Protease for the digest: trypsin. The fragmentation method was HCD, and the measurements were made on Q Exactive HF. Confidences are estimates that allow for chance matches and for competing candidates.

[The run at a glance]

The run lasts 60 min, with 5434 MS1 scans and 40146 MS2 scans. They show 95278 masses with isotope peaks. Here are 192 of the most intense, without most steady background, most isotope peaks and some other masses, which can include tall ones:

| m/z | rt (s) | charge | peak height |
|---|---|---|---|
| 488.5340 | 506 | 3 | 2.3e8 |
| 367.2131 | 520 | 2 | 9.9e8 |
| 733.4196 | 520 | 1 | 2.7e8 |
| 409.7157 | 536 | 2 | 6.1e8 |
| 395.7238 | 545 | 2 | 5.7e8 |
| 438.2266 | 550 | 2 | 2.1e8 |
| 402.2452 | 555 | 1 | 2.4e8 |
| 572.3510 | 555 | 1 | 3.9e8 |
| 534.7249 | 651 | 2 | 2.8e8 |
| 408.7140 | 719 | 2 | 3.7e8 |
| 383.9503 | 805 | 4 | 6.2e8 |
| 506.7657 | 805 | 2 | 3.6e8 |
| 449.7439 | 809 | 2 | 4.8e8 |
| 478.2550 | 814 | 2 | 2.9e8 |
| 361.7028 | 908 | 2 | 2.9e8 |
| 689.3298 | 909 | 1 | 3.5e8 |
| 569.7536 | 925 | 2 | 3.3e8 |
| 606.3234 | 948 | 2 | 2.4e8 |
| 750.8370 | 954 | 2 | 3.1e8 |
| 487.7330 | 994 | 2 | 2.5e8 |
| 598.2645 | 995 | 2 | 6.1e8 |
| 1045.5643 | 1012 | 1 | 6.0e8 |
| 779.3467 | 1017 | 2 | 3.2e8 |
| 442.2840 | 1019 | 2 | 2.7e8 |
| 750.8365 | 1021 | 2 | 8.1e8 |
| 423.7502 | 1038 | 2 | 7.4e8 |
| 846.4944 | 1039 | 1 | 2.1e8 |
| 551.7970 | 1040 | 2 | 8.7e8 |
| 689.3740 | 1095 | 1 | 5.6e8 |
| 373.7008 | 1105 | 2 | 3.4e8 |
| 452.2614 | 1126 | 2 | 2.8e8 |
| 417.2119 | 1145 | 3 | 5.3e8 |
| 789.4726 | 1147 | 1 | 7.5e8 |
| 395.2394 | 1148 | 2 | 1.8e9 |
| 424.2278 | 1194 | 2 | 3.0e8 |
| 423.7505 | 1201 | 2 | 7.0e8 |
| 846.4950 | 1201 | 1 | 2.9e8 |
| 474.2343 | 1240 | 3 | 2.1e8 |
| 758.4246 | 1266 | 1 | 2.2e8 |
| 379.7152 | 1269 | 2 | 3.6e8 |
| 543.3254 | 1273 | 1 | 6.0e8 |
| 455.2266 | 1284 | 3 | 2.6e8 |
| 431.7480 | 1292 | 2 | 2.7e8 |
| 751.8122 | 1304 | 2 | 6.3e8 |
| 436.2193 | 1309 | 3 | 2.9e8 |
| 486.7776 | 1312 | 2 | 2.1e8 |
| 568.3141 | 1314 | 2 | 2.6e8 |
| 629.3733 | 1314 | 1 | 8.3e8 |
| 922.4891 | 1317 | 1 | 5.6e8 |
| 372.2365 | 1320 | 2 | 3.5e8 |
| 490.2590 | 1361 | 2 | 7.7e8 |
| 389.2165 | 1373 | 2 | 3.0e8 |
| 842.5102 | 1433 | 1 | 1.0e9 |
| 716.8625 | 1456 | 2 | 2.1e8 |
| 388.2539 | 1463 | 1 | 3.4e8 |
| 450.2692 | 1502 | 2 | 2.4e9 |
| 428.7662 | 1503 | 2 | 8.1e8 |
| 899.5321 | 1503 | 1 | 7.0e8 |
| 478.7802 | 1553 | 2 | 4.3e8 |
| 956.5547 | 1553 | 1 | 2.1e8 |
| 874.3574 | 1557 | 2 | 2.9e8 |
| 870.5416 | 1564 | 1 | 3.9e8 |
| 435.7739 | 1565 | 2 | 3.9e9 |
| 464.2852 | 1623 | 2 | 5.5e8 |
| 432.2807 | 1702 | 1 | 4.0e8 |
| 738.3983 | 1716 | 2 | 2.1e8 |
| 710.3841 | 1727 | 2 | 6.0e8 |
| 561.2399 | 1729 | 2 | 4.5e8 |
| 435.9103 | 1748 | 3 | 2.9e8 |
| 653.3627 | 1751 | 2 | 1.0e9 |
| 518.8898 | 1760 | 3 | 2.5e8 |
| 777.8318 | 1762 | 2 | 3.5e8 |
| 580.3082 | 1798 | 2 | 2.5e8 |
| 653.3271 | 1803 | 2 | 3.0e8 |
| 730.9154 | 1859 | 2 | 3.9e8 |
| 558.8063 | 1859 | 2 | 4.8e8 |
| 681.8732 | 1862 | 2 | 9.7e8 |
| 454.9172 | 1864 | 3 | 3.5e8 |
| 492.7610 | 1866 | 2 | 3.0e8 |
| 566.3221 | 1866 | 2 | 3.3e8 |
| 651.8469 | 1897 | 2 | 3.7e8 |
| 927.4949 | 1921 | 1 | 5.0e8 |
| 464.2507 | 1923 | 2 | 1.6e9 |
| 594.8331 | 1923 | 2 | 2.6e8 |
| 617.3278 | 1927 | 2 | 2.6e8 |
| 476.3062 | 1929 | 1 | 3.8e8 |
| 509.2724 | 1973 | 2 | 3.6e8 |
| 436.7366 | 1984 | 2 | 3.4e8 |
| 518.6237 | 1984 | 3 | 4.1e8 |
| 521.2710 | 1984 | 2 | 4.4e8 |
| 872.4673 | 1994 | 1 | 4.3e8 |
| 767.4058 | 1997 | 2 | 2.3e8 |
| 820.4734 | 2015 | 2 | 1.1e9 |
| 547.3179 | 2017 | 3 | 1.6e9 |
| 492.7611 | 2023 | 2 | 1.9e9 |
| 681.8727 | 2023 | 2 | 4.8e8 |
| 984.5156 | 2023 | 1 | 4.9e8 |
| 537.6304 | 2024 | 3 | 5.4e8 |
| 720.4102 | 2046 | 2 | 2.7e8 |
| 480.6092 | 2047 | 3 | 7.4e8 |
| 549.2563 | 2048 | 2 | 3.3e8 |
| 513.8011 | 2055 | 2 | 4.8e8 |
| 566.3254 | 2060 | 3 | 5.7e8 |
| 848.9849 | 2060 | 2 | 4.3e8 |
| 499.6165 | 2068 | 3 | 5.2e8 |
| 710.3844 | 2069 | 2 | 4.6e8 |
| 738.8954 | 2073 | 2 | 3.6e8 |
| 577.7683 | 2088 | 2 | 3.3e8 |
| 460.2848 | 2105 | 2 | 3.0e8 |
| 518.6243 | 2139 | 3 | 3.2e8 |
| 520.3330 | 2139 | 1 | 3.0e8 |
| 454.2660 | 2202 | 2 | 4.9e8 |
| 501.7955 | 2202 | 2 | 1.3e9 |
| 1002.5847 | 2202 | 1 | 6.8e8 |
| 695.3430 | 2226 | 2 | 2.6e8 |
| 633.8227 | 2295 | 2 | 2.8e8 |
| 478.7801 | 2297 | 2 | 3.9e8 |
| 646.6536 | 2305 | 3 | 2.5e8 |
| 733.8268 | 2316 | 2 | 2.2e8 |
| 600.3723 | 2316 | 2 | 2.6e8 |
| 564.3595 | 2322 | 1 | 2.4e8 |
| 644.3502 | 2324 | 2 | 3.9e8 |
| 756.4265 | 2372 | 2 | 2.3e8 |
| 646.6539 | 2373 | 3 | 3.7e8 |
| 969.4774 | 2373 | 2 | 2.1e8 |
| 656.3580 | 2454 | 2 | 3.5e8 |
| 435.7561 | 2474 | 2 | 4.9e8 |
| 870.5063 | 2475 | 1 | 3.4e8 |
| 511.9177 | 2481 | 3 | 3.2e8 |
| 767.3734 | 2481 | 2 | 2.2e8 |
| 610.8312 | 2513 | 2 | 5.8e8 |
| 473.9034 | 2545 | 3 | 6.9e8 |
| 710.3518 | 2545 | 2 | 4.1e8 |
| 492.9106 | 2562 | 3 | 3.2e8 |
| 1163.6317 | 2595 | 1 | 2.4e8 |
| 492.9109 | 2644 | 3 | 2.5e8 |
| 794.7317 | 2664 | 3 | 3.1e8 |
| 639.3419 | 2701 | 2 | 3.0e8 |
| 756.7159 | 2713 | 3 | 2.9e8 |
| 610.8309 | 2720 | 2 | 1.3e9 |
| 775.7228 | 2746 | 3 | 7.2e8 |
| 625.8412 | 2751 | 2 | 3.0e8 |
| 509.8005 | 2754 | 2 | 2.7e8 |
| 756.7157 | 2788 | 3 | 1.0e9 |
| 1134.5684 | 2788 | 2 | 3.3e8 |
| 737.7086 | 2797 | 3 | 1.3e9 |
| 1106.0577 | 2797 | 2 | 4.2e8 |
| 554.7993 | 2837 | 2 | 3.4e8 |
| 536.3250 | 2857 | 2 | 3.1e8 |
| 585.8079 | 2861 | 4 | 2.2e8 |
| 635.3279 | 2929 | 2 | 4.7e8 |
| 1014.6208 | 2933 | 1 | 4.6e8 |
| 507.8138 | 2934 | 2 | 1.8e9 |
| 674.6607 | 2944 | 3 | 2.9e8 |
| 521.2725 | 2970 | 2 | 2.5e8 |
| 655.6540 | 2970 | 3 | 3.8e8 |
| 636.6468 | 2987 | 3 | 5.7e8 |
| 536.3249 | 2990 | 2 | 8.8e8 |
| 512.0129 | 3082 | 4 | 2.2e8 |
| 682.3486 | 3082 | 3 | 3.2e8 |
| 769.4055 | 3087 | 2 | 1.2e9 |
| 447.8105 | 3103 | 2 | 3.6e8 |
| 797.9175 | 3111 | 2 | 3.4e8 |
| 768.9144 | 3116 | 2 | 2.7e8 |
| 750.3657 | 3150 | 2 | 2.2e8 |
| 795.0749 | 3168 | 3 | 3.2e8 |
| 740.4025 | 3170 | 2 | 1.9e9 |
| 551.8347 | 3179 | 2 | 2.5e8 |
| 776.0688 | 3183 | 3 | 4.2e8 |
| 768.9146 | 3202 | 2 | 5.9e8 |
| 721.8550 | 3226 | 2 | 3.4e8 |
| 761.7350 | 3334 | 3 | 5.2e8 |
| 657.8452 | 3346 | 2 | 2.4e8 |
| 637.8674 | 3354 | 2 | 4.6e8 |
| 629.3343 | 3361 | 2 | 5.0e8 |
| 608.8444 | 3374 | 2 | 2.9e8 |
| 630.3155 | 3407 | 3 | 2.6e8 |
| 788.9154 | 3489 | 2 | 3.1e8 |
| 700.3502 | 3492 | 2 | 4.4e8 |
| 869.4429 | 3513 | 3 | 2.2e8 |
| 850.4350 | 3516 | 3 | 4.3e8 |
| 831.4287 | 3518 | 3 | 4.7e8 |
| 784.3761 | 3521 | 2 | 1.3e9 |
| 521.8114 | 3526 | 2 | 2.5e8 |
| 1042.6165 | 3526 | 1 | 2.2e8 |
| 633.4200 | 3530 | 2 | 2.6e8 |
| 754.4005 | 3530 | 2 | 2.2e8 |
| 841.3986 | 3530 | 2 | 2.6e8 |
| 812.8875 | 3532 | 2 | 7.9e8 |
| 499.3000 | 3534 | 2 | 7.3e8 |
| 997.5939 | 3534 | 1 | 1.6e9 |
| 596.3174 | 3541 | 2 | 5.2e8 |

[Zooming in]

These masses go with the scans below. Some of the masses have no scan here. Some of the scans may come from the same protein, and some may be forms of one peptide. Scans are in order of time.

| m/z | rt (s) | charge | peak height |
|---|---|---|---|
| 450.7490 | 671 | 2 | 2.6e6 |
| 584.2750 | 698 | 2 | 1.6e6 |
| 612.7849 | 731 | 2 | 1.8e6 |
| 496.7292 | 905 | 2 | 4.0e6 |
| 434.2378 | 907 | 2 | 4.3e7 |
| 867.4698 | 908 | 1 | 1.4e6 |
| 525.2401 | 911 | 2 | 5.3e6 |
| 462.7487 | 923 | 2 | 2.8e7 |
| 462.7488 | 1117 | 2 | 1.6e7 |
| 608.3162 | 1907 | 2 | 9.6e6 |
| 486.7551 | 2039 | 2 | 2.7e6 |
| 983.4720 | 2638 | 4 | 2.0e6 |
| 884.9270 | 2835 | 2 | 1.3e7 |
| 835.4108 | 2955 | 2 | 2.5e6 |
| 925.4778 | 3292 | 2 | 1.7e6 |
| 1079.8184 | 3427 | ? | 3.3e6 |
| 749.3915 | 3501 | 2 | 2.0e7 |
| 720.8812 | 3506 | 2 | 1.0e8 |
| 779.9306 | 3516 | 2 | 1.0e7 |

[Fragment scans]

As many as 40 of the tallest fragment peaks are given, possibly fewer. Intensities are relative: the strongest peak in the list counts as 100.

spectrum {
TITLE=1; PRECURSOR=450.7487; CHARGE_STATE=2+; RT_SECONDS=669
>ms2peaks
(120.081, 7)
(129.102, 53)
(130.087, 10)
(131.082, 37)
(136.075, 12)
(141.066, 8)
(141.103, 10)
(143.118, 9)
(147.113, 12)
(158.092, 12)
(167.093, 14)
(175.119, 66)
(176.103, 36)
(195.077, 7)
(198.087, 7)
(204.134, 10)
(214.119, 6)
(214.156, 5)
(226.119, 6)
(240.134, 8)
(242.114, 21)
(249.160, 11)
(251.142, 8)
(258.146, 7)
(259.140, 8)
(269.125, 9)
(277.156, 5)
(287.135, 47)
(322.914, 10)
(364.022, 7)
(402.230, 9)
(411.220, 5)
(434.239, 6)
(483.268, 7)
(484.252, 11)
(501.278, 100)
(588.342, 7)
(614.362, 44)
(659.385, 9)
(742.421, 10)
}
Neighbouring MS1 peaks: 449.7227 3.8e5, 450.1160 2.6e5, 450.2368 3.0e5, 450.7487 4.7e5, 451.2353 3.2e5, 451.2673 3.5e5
Possible identities:
- [Carbamidomethyl]-TQIPTQR	high, 85%
Identified fragments: a1 at 131.082, y1-NH3 at 158.092, y1 at 175.119, y4^2 at 251.142, a2 at 259.140, b2-H2O at 269.125, b2 at 287.135, y4-H2O at 483.268, y4-NH3 at 484.252, y4 at 501.278, y5 at 614.362, y6 at 742.421

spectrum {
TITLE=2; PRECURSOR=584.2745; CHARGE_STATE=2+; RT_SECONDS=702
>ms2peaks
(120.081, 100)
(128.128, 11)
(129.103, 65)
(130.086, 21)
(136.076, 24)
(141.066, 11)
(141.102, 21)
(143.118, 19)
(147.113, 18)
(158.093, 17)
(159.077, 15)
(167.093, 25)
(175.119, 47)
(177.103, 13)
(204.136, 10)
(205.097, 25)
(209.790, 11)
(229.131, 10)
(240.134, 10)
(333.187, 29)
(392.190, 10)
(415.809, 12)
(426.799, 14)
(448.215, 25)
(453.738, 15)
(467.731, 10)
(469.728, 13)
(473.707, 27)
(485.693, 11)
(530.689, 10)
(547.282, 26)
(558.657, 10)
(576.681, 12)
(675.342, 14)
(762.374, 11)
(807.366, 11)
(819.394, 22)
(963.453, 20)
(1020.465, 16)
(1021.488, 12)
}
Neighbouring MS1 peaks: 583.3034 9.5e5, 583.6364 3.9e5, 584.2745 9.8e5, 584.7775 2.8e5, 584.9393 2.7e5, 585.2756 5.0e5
Possible identities:
- FGGSGSQVDSAR	very high, 99%
Identified fragments: Imm-F at 120.081, internal SA-H2O at 141.066, y1-NH3 at 158.093, internal SA at 159.077, y1 at 175.119, a2 at 177.103, b2 at 205.097, y2-NH3 at 229.131, y3 at 333.187, y4 at 448.215, y5 at 547.282, y6 at 675.342, y7 at 762.374, y8 at 819.394, y10 at 963.453, y11 at 1020.465

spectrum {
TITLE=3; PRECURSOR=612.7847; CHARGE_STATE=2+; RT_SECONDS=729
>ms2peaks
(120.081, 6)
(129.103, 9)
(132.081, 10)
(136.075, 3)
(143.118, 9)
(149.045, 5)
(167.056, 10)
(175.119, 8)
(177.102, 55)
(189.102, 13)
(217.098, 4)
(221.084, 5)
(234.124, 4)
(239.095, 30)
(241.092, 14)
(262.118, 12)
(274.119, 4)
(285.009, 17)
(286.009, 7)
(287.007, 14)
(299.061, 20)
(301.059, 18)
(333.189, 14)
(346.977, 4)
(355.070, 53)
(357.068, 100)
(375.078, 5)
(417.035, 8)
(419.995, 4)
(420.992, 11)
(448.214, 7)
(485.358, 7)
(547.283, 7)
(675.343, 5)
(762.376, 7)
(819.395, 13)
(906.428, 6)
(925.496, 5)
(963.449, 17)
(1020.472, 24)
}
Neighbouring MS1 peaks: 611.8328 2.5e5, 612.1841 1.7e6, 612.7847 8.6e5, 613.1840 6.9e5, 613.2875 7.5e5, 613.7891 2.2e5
Compared with scan 2, this peptide measures about 57.02 Da heavier. Recurring here: scan 2's y3, y4, y5, y6, y7, y8, y10 and y11. Moved by the same mass: scan 2's b2 to 262.118.
Possible identities:
- [Carbamidomethyl]-FGGSGSQVDSAR	high, 85%
Identified fragments: Imm-F at 120.081, y1 at 175.119, a1 at 177.102, a2 at 234.124, b2 at 262.118, y3 at 333.189, y4 at 448.214, y5 at 547.283, y6 at 675.343, y7 at 762.376, y8 at 819.395, y9 at 906.428, y10 at 963.449, y11 at 1020.472

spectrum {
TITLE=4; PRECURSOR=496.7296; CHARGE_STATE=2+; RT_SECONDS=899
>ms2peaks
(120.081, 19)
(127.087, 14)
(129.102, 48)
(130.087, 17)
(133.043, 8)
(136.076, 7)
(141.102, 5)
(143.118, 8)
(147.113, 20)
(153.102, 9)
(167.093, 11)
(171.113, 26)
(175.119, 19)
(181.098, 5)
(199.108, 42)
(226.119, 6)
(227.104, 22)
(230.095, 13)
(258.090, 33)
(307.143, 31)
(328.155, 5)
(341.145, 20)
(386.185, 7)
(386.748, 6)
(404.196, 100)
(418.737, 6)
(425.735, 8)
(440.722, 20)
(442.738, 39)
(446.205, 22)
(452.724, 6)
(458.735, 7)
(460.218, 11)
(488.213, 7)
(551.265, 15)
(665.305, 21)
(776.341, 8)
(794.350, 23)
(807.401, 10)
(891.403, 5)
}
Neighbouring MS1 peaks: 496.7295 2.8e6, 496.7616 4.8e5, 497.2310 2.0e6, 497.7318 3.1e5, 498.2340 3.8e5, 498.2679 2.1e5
Possible identities:
- TPENFPC[Carbamidomethyl]K	very high, 99%
Identified fragments: Imm-F at 120.081, y1-H2O at 129.102, y1-NH3 at 130.087, Imm-C(cam) at 133.043, y1 at 147.113, a2 at 171.113, b2-H2O at 181.098, b2 at 199.108, internal PE at 227.104, internal PC[Carbamidomethyl]-CO at 230.095, internal PC[Carbamidomethyl] at 258.090, y2 at 307.143, internal PEN at 341.145, y3-H2O at 386.185, y3 at 404.196, y7^2 at 446.205, precursor-NH3^2 at 488.213, y4 at 551.265, y5 at 665.305, y6-H2O at 776.341, y6 at 794.350, y7 at 891.403

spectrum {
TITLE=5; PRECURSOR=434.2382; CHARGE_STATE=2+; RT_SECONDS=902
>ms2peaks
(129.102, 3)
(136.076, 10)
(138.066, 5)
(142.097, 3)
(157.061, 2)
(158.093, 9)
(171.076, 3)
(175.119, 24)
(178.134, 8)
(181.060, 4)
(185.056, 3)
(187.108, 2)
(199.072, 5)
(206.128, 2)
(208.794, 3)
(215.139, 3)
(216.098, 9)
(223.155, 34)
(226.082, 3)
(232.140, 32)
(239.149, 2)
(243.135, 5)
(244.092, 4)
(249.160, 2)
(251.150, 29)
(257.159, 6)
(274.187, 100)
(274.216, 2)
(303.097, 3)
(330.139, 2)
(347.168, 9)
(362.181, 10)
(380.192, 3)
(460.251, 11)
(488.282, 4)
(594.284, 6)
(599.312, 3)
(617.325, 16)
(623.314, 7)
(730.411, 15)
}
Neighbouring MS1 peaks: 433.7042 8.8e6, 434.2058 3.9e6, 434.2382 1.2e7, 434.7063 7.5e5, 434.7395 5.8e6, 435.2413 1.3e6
Possible identities:
- HLEVDVR	very high, 98%
Identified fragments: y1-NH3 at 158.093, y1 at 175.119, internal LE-CO at 215.139, a2 at 223.155, internal LE at 243.135, b2 at 251.150, y2-NH3 at 257.159, y2 at 274.187, b3-H2O at 362.181, b3 at 380.192, y4 at 488.282, b5 at 594.284, y5-H2O at 599.312, y5 at 617.325, y6 at 730.411

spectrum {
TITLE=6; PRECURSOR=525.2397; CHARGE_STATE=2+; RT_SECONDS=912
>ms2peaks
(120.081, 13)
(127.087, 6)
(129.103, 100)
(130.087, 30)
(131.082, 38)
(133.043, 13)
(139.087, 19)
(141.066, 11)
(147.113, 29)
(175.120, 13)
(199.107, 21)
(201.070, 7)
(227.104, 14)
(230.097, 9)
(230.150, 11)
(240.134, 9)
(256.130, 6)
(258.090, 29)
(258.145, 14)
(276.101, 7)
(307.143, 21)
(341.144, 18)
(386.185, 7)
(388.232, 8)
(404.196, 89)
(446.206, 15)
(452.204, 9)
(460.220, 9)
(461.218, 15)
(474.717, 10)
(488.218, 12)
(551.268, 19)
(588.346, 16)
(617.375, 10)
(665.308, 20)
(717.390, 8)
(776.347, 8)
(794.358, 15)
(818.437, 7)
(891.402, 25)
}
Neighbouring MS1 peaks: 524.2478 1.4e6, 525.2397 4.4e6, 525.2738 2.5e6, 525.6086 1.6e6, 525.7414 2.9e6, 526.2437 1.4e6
Relative to scan 4, this peptide measures about 57.02 Da heavier. The peaks in common include scan 4's y1, y2, y3, y4, y5, y6, y7 and y7^2. Moved by the same mass: scan 4's b2 to 256.130.
Possible identities:
- [Carbamidomethyl]-TPENFPC[Carbamidomethyl]K	high, 85%
Identified fragments: Imm-F at 120.081, y1-H2O at 129.103, y1-NH3 at 130.087, a1 at 131.082, Imm-C(cam) at 133.043, y1 at 147.113, internal PE-CO at 199.107, internal PE at 227.104, internal PC[Carbamidomethyl]-CO at 230.097, b2 at 256.130, internal PC[Carbamidomethyl] at 258.090, y2 at 307.143, internal PEN at 341.144, y3-H2O at 386.185, y3 at 404.196, y7^2 at 446.206, internal PENF at 488.218, y4 at 551.268, y5 at 665.308, y6-H2O at 776.347, y6 at 794.358, y7 at 891.402

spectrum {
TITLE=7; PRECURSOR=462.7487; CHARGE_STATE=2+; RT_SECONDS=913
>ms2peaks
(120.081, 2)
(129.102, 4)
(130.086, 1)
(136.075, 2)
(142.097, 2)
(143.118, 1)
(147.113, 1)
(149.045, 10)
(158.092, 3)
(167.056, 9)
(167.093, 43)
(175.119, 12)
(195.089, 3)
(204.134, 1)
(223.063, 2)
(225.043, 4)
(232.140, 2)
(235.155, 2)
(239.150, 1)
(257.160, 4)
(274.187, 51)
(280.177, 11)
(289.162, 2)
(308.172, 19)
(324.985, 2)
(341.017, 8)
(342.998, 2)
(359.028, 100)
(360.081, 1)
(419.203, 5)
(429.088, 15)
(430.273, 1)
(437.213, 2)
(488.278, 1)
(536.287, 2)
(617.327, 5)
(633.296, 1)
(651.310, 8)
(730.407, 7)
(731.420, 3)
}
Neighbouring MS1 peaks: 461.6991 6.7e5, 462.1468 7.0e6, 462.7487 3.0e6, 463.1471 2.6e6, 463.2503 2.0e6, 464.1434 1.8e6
Compared with scan 5, this peptide measures about 57.02 Da heavier. The peaks in common include that scan's y1, y2, y4, y5 and y6. Shifted by that mass: scan 5's b2 to 308.172, b3 to 437.213, b5 to 651.310.
Possible identities:
- H[Carbamidomethyl]LEVDVR	moderate, 65%
- [Carbamidomethyl]-HLEVDVR	very low, 25%
The fragments leave the site open.
Identified fragments for the first candidate: y1-NH3 at 158.092, a1 at 167.093, y1 at 175.119, y2-NH3 at 257.160, y2 at 274.187, a2 at 280.177, b2 at 308.172, b3-H2O at 419.203, b3 at 437.213, y4 at 488.278, b4 at 536.287, y5 at 617.327, b5-H2O at 633.296, b5 at 651.310, y6 at 730.407

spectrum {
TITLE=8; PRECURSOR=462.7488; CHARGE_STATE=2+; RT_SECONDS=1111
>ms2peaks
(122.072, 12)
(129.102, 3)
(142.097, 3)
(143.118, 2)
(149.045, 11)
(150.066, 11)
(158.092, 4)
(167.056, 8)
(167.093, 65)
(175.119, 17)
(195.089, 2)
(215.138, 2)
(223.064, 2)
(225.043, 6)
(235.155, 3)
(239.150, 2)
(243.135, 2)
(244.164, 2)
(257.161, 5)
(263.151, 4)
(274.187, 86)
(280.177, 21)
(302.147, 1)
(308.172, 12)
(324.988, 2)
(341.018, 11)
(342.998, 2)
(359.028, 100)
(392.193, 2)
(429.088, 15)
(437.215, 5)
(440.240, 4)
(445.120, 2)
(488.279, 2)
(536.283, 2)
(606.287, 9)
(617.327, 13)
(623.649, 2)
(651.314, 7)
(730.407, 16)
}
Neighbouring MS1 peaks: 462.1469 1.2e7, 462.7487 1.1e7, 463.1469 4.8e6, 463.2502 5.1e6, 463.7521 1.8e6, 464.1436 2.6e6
Relative to scan 5, the neutral mass is about 57.02 Da heavier. Shared peaks include scan 5's y1, y2, y4, y5 and y6. Moved by the same mass: scan 5's b2 to 308.172, b3 to 437.215, b5 to 651.314.
Possible identities:
- H[Carbamidomethyl]LEVDVR	low, 60%
- [Carbamidomethyl]-HLEVDVR	very low, 30%
The fragments leave the site open.
Identified fragments for the first candidate: y1-NH3 at 158.092, a1 at 167.093, y1 at 175.119, internal LE-CO at 215.138, internal LE at 243.135, y2-NH3 at 257.161, y2 at 274.187, a2 at 280.177, b2 at 308.172, b3 at 437.215, y4 at 488.279, b4 at 536.283, y5 at 617.327, b5 at 651.314, y6 at 730.407

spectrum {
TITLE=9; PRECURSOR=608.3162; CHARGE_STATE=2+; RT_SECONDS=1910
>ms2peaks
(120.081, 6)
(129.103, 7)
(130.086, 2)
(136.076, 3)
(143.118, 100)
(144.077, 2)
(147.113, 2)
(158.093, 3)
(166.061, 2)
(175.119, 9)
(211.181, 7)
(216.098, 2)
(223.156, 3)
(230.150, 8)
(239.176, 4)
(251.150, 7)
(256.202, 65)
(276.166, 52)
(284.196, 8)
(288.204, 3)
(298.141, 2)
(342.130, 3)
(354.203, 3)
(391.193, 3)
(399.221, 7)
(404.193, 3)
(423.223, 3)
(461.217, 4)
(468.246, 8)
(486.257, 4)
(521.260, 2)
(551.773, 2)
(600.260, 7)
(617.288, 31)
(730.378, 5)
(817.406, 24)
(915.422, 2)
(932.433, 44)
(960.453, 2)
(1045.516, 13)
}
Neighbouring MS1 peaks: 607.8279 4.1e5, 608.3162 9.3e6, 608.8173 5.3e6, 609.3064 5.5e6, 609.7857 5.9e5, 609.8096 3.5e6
Possible identities:
- [Carbamidomethyl]-LLDSLPEDTR	moderate, 70%
Identified fragments: a1 at 143.118, y1-NH3 at 158.093, y1 at 175.119, a2 at 256.202, y2 at 276.166, b2 at 284.196, internal PED at 342.130, y3 at 391.193, b3 at 399.221, b4-H2O at 468.246, b4 at 486.257, y5-NH3 at 600.260, y5 at 617.288, y6 at 730.378, y7 at 817.406, y8 at 932.433, y9 at 1045.516

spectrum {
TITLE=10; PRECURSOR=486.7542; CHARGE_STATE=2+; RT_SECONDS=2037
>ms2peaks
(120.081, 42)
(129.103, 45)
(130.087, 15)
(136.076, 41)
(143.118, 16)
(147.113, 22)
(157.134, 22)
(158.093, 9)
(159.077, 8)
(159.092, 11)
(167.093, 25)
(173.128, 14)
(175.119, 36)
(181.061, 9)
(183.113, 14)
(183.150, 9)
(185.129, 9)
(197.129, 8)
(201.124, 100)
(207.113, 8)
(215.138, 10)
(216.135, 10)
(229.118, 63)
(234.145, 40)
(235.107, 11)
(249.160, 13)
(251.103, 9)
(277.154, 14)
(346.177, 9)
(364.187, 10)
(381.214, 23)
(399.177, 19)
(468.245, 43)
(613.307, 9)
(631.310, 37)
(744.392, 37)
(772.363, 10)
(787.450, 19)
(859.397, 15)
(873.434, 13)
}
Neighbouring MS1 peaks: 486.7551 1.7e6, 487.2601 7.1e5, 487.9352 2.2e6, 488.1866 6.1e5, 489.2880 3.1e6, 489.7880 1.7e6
Possible identities:
- VEIYSFSK	very high, 99%
Identified fragments: Imm-F at 120.081, y1-H2O at 129.103, y1-NH3 at 130.087, Imm-Y at 136.076, y1 at 147.113, a2 at 201.124, internal SF-CO at 207.113, y2-H2O at 216.135, b2 at 229.118, y2 at 234.145, internal SF at 235.107, internal IY-CO at 249.160, internal YS at 251.103, internal IY at 277.154, y3-NH3 at 364.187, y3 at 381.214, y4 at 468.245, y5 at 631.310, y6 at 744.392, y7 at 873.434

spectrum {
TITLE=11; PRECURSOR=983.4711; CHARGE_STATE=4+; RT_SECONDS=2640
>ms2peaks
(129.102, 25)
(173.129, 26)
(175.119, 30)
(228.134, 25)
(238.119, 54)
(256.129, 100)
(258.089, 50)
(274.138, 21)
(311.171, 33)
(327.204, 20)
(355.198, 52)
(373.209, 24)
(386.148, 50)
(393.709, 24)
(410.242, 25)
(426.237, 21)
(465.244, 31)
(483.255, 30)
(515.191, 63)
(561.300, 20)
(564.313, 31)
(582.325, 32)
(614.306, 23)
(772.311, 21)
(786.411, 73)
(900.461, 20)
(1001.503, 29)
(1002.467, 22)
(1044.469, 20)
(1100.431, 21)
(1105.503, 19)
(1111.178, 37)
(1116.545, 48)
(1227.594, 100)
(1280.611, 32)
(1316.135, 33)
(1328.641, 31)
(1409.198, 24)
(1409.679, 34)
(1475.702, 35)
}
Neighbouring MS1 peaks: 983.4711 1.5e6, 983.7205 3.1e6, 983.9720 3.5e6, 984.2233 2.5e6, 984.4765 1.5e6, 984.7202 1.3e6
Possible identities:
- ATTVAGVPC[Carbamidomethyl]QEWAAQEPHQH[Carbamidomethyl]SIFTPETNPQSGLER	very low, 20%
- ATTVAGVPC[Carbamidomethyl]QEWAAQEPH[Carbamidomethyl]QHSIFTPETNPQSGLER	very low, 20%
The fragments leave the site open.
Identified fragments for the first candidate: y1 at 175.119, internal VAG at 228.134, b3-H2O at 256.129, internal PC[Carbamidomethyl] at 258.089, b3 at 274.138, internal VAGV at 327.204, b4-H2O at 355.198, b4 at 373.209, internal PC[Carbamidomethyl]Q at 386.148, y7^2 at 393.709, b5-H2O at 426.237, b6-H2O at 483.255, internal PC[Carbamidomethyl]QE at 515.191, y5 at 561.300, b7-H2O at 582.325, y11^2 at 614.306, internal PC[Carbamidomethyl]QEWA at 772.311, y7 at 786.411, y8 at 900.461, y9 at 1001.503, y28^3 at 1111.178, y19^2 at 1116.545, y11 at 1227.594, y22^2 at 1280.611, y23^2 at 1316.135, y12 at 1328.641, y13 at 1475.702

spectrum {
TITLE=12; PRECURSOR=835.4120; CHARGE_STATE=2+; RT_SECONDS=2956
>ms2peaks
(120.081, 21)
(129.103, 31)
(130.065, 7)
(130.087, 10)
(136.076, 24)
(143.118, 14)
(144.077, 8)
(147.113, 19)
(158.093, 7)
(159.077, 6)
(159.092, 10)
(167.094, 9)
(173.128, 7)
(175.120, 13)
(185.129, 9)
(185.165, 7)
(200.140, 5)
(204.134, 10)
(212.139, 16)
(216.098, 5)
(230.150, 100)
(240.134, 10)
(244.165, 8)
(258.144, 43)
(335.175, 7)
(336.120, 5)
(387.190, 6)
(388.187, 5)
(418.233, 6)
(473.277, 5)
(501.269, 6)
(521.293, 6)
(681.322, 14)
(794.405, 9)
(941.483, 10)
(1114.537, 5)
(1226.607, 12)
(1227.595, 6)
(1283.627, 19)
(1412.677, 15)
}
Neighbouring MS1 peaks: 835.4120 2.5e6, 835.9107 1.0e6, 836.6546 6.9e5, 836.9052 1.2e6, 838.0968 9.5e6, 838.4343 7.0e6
Possible identities:
- [Carbamidomethyl]-SLEGPSTFLC[Carbamidomethyl]SSSLK	moderate, 65%
Identified fragments: Imm-F at 120.081, y1-H2O at 129.103, y1-NH3 at 130.087, y1 at 147.113, a2 at 230.150, b2-H2O at 240.134, b2 at 258.144, b3 at 387.190, y5 at 521.293, y6 at 681.322, y7 at 794.405, y8 at 941.483, y11 at 1226.607, y12 at 1283.627, y13 at 1412.677

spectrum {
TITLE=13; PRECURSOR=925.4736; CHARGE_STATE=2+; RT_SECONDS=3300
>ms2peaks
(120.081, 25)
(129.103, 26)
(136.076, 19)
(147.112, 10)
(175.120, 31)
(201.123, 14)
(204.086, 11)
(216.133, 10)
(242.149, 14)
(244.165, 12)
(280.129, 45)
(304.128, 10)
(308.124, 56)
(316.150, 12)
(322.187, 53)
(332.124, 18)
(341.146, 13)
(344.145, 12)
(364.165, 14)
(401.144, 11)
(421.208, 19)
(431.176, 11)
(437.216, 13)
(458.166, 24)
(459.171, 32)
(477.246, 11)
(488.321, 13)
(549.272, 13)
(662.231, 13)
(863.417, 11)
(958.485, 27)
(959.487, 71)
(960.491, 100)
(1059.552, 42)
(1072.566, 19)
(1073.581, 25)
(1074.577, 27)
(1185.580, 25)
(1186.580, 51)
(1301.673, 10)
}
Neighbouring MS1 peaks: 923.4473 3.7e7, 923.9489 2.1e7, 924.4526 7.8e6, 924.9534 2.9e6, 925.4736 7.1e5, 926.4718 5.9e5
Possible identities:
- [Carbamidomethyl]-SYIQLEPVADTVIC[Carbamidomethyl]GK	moderate, 70%
Identified fragments: y1-H2O at 129.103, Imm-Y at 136.076, y1 at 147.112, a2 at 280.129, b2 at 308.124, internal DTV at 316.150, y3 at 364.165, b3 at 421.208, y4 at 477.246, b4 at 549.272, y8 at 863.417, y10 at 1059.552, y12 at 1301.673

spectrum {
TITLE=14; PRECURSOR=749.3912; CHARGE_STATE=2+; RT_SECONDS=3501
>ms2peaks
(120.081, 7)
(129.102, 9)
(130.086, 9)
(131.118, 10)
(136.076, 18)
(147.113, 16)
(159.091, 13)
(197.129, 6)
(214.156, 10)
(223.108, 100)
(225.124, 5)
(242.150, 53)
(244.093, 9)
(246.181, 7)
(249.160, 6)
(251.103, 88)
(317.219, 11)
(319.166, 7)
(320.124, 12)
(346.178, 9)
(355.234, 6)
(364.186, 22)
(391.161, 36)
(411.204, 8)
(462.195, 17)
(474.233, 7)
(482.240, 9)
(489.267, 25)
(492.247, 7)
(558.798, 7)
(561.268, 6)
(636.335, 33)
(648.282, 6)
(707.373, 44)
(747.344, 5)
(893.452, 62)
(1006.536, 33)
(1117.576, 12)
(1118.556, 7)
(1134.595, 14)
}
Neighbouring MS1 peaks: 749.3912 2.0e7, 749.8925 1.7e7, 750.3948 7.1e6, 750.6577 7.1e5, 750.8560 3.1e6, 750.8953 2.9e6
Possible identities:
- SYIQLWAFD[Carbamidomethyl]AVK	high, 90%
Identified fragments: Imm-F at 120.081, y1-H2O at 129.102, y1-NH3 at 130.086, Imm-Y at 136.076, y1 at 147.113, Imm-W at 159.091, internal IQ-CO at 214.156, a2 at 223.108, internal IQ at 242.150, internal D[Carbamidomethyl]A at 244.093, y2 at 246.181, b2 at 251.103, y3 at 317.219, internal FD[Carbamidomethyl] at 320.124, b3-H2O at 346.178, internal IQL at 355.234, b3 at 364.186, internal AFD[Carbamidomethyl] at 391.161, internal AFD[Carbamidomethyl]A at 462.195, b4-H2O at 474.233, y4 at 489.267, b4 at 492.247, y9-H2O^2 at 558.798, y5 at 636.335, y6 at 707.373, y7 at 893.452, y8 at 1006.536, y9-NH3 at 1117.576, y9 at 1134.595

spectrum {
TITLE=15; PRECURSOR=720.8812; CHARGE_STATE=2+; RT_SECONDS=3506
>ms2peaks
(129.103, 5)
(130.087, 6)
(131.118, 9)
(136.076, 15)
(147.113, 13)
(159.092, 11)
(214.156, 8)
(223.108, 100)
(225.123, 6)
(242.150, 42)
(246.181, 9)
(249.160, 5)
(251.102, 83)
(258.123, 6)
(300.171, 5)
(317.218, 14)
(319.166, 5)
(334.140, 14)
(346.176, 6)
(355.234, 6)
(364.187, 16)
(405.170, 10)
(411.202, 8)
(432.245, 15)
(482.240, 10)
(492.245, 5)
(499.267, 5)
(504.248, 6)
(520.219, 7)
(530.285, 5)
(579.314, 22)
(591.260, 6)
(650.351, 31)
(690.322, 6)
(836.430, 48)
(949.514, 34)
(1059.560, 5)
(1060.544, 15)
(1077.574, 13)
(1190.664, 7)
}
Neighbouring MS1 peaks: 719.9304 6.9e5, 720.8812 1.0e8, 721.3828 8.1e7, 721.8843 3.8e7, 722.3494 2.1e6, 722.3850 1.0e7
Compared with scan 14, the neutral mass is about 57.02 Da lighter. Recurring here: scan 14's b2, b3, b4, y1, y2 and y3. Shifted by that mass: that scan's y4 to 432.245, y5 to 579.314, y6 to 650.351, y7 to 836.430, y8 to 949.514.
Possible identities:
- SYIQLWAFDAVK	very high, 99%
Identified fragments: y1-H2O at 129.103, y1-NH3 at 130.087, Imm-Y at 136.076, y1 at 147.113, Imm-W at 159.092, internal IQ-CO at 214.156, a2 at 223.108, internal IQ at 242.150, y2 at 246.181, b2 at 251.102, internal WA at 258.123, internal LW at 300.171, y3 at 317.218, internal AFD at 334.140, b3-H2O at 346.176, internal IQL at 355.234, b3 at 364.187, y4 at 432.245, b4 at 492.245, internal QLWA at 499.267, internal WAFD at 520.219, y9-H2O^2 at 530.285, y5 at 579.314, y6 at 650.351, y7 at 836.430, y8 at 949.514, y9-H2O at 1059.560, y9-NH3 at 1060.544, y9 at 1077.574, y10 at 1190.664

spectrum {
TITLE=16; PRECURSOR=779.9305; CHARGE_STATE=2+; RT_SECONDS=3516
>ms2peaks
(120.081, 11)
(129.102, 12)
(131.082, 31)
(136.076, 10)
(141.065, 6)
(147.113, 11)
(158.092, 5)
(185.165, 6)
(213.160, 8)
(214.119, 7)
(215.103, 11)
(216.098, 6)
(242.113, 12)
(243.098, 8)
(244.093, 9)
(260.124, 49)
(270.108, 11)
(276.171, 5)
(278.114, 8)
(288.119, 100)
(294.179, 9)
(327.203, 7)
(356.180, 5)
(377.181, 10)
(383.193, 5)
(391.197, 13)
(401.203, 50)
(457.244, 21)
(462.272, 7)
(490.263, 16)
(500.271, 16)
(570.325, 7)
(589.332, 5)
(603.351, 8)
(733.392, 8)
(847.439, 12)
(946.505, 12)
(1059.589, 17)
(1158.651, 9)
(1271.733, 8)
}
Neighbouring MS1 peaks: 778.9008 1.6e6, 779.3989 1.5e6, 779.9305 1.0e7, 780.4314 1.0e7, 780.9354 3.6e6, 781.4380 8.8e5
Possible identities:
- [Carbamidomethyl]-TELVLVNYIYFK	low, 55%
- TE[Carbamidomethyl]LVLVNYIYFK	very low, 20%
The fragments leave the site open.
Identified fragments for the first candidate: Imm-F at 120.081, y1-H2O at 129.102, a1 at 131.082, Imm-Y at 136.076, y1 at 147.113, internal LV-CO at 185.165, internal LV at 213.160, internal VN at 214.119, a2 at 260.124, b2-H2O at 270.108, y2-H2O at 276.171, internal NY at 278.114, b2 at 288.119, y2 at 294.179, internal LVN at 327.203, internal VNY at 377.181, b3-H2O at 383.193, internal NYI at 391.197, b3 at 401.203, y3 at 457.244, internal LVNY at 490.263, b4 at 500.271, y4 at 570.325, y5 at 733.392, y6 at 847.439, y7 at 946.505, y8 at 1059.589, y9 at 1158.651, y10 at 1271.733

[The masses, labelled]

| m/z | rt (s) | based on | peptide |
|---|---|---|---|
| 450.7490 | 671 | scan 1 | [Carbamidomethyl]-TQIPTQR |
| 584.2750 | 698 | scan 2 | FGGSGSQVDSAR |
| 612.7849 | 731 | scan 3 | [Carbamidomethyl]-FGGSGSQVDSAR |
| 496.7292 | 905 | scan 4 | TPENFPC[Carbamidomethyl]K |
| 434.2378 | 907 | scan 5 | HLEVDVR |
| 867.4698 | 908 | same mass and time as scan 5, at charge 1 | HLEVDVR |
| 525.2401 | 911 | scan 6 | [Carbamidomethyl]-TPENFPC[Carbamidomethyl]K |
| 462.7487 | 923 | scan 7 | H[Carbamidomethyl]LEVDVR (site uncertain) |
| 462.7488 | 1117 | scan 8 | H[Carbamidomethyl]LEVDVR (site uncertain) |
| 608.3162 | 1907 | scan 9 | [Carbamidomethyl]-LLDSLPEDTR (uncertain) |
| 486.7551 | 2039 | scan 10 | VEIYSFSK |
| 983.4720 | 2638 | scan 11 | ATTVAGVPC[Carbamidomethyl]QEWAAQEPHQH[Carbamidomethyl]SIFTPETNPQSGLER (only a guess) |
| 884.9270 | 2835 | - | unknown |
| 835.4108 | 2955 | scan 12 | [Carbamidomethyl]-SLEGPSTFLC[Carbamidomethyl]SSSLK (uncertain) |
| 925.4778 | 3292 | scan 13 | [Carbamidomethyl]-SYIQLEPVADTVIC[Carbamidomethyl]GK (uncertain) |
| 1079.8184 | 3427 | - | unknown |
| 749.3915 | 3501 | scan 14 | SYIQLWAFD[Carbamidomethyl]AVK |
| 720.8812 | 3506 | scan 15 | SYIQLWAFDAVK |
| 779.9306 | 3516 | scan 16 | [Carbamidomethyl]-TELVLVNYIYFK (uncertain) |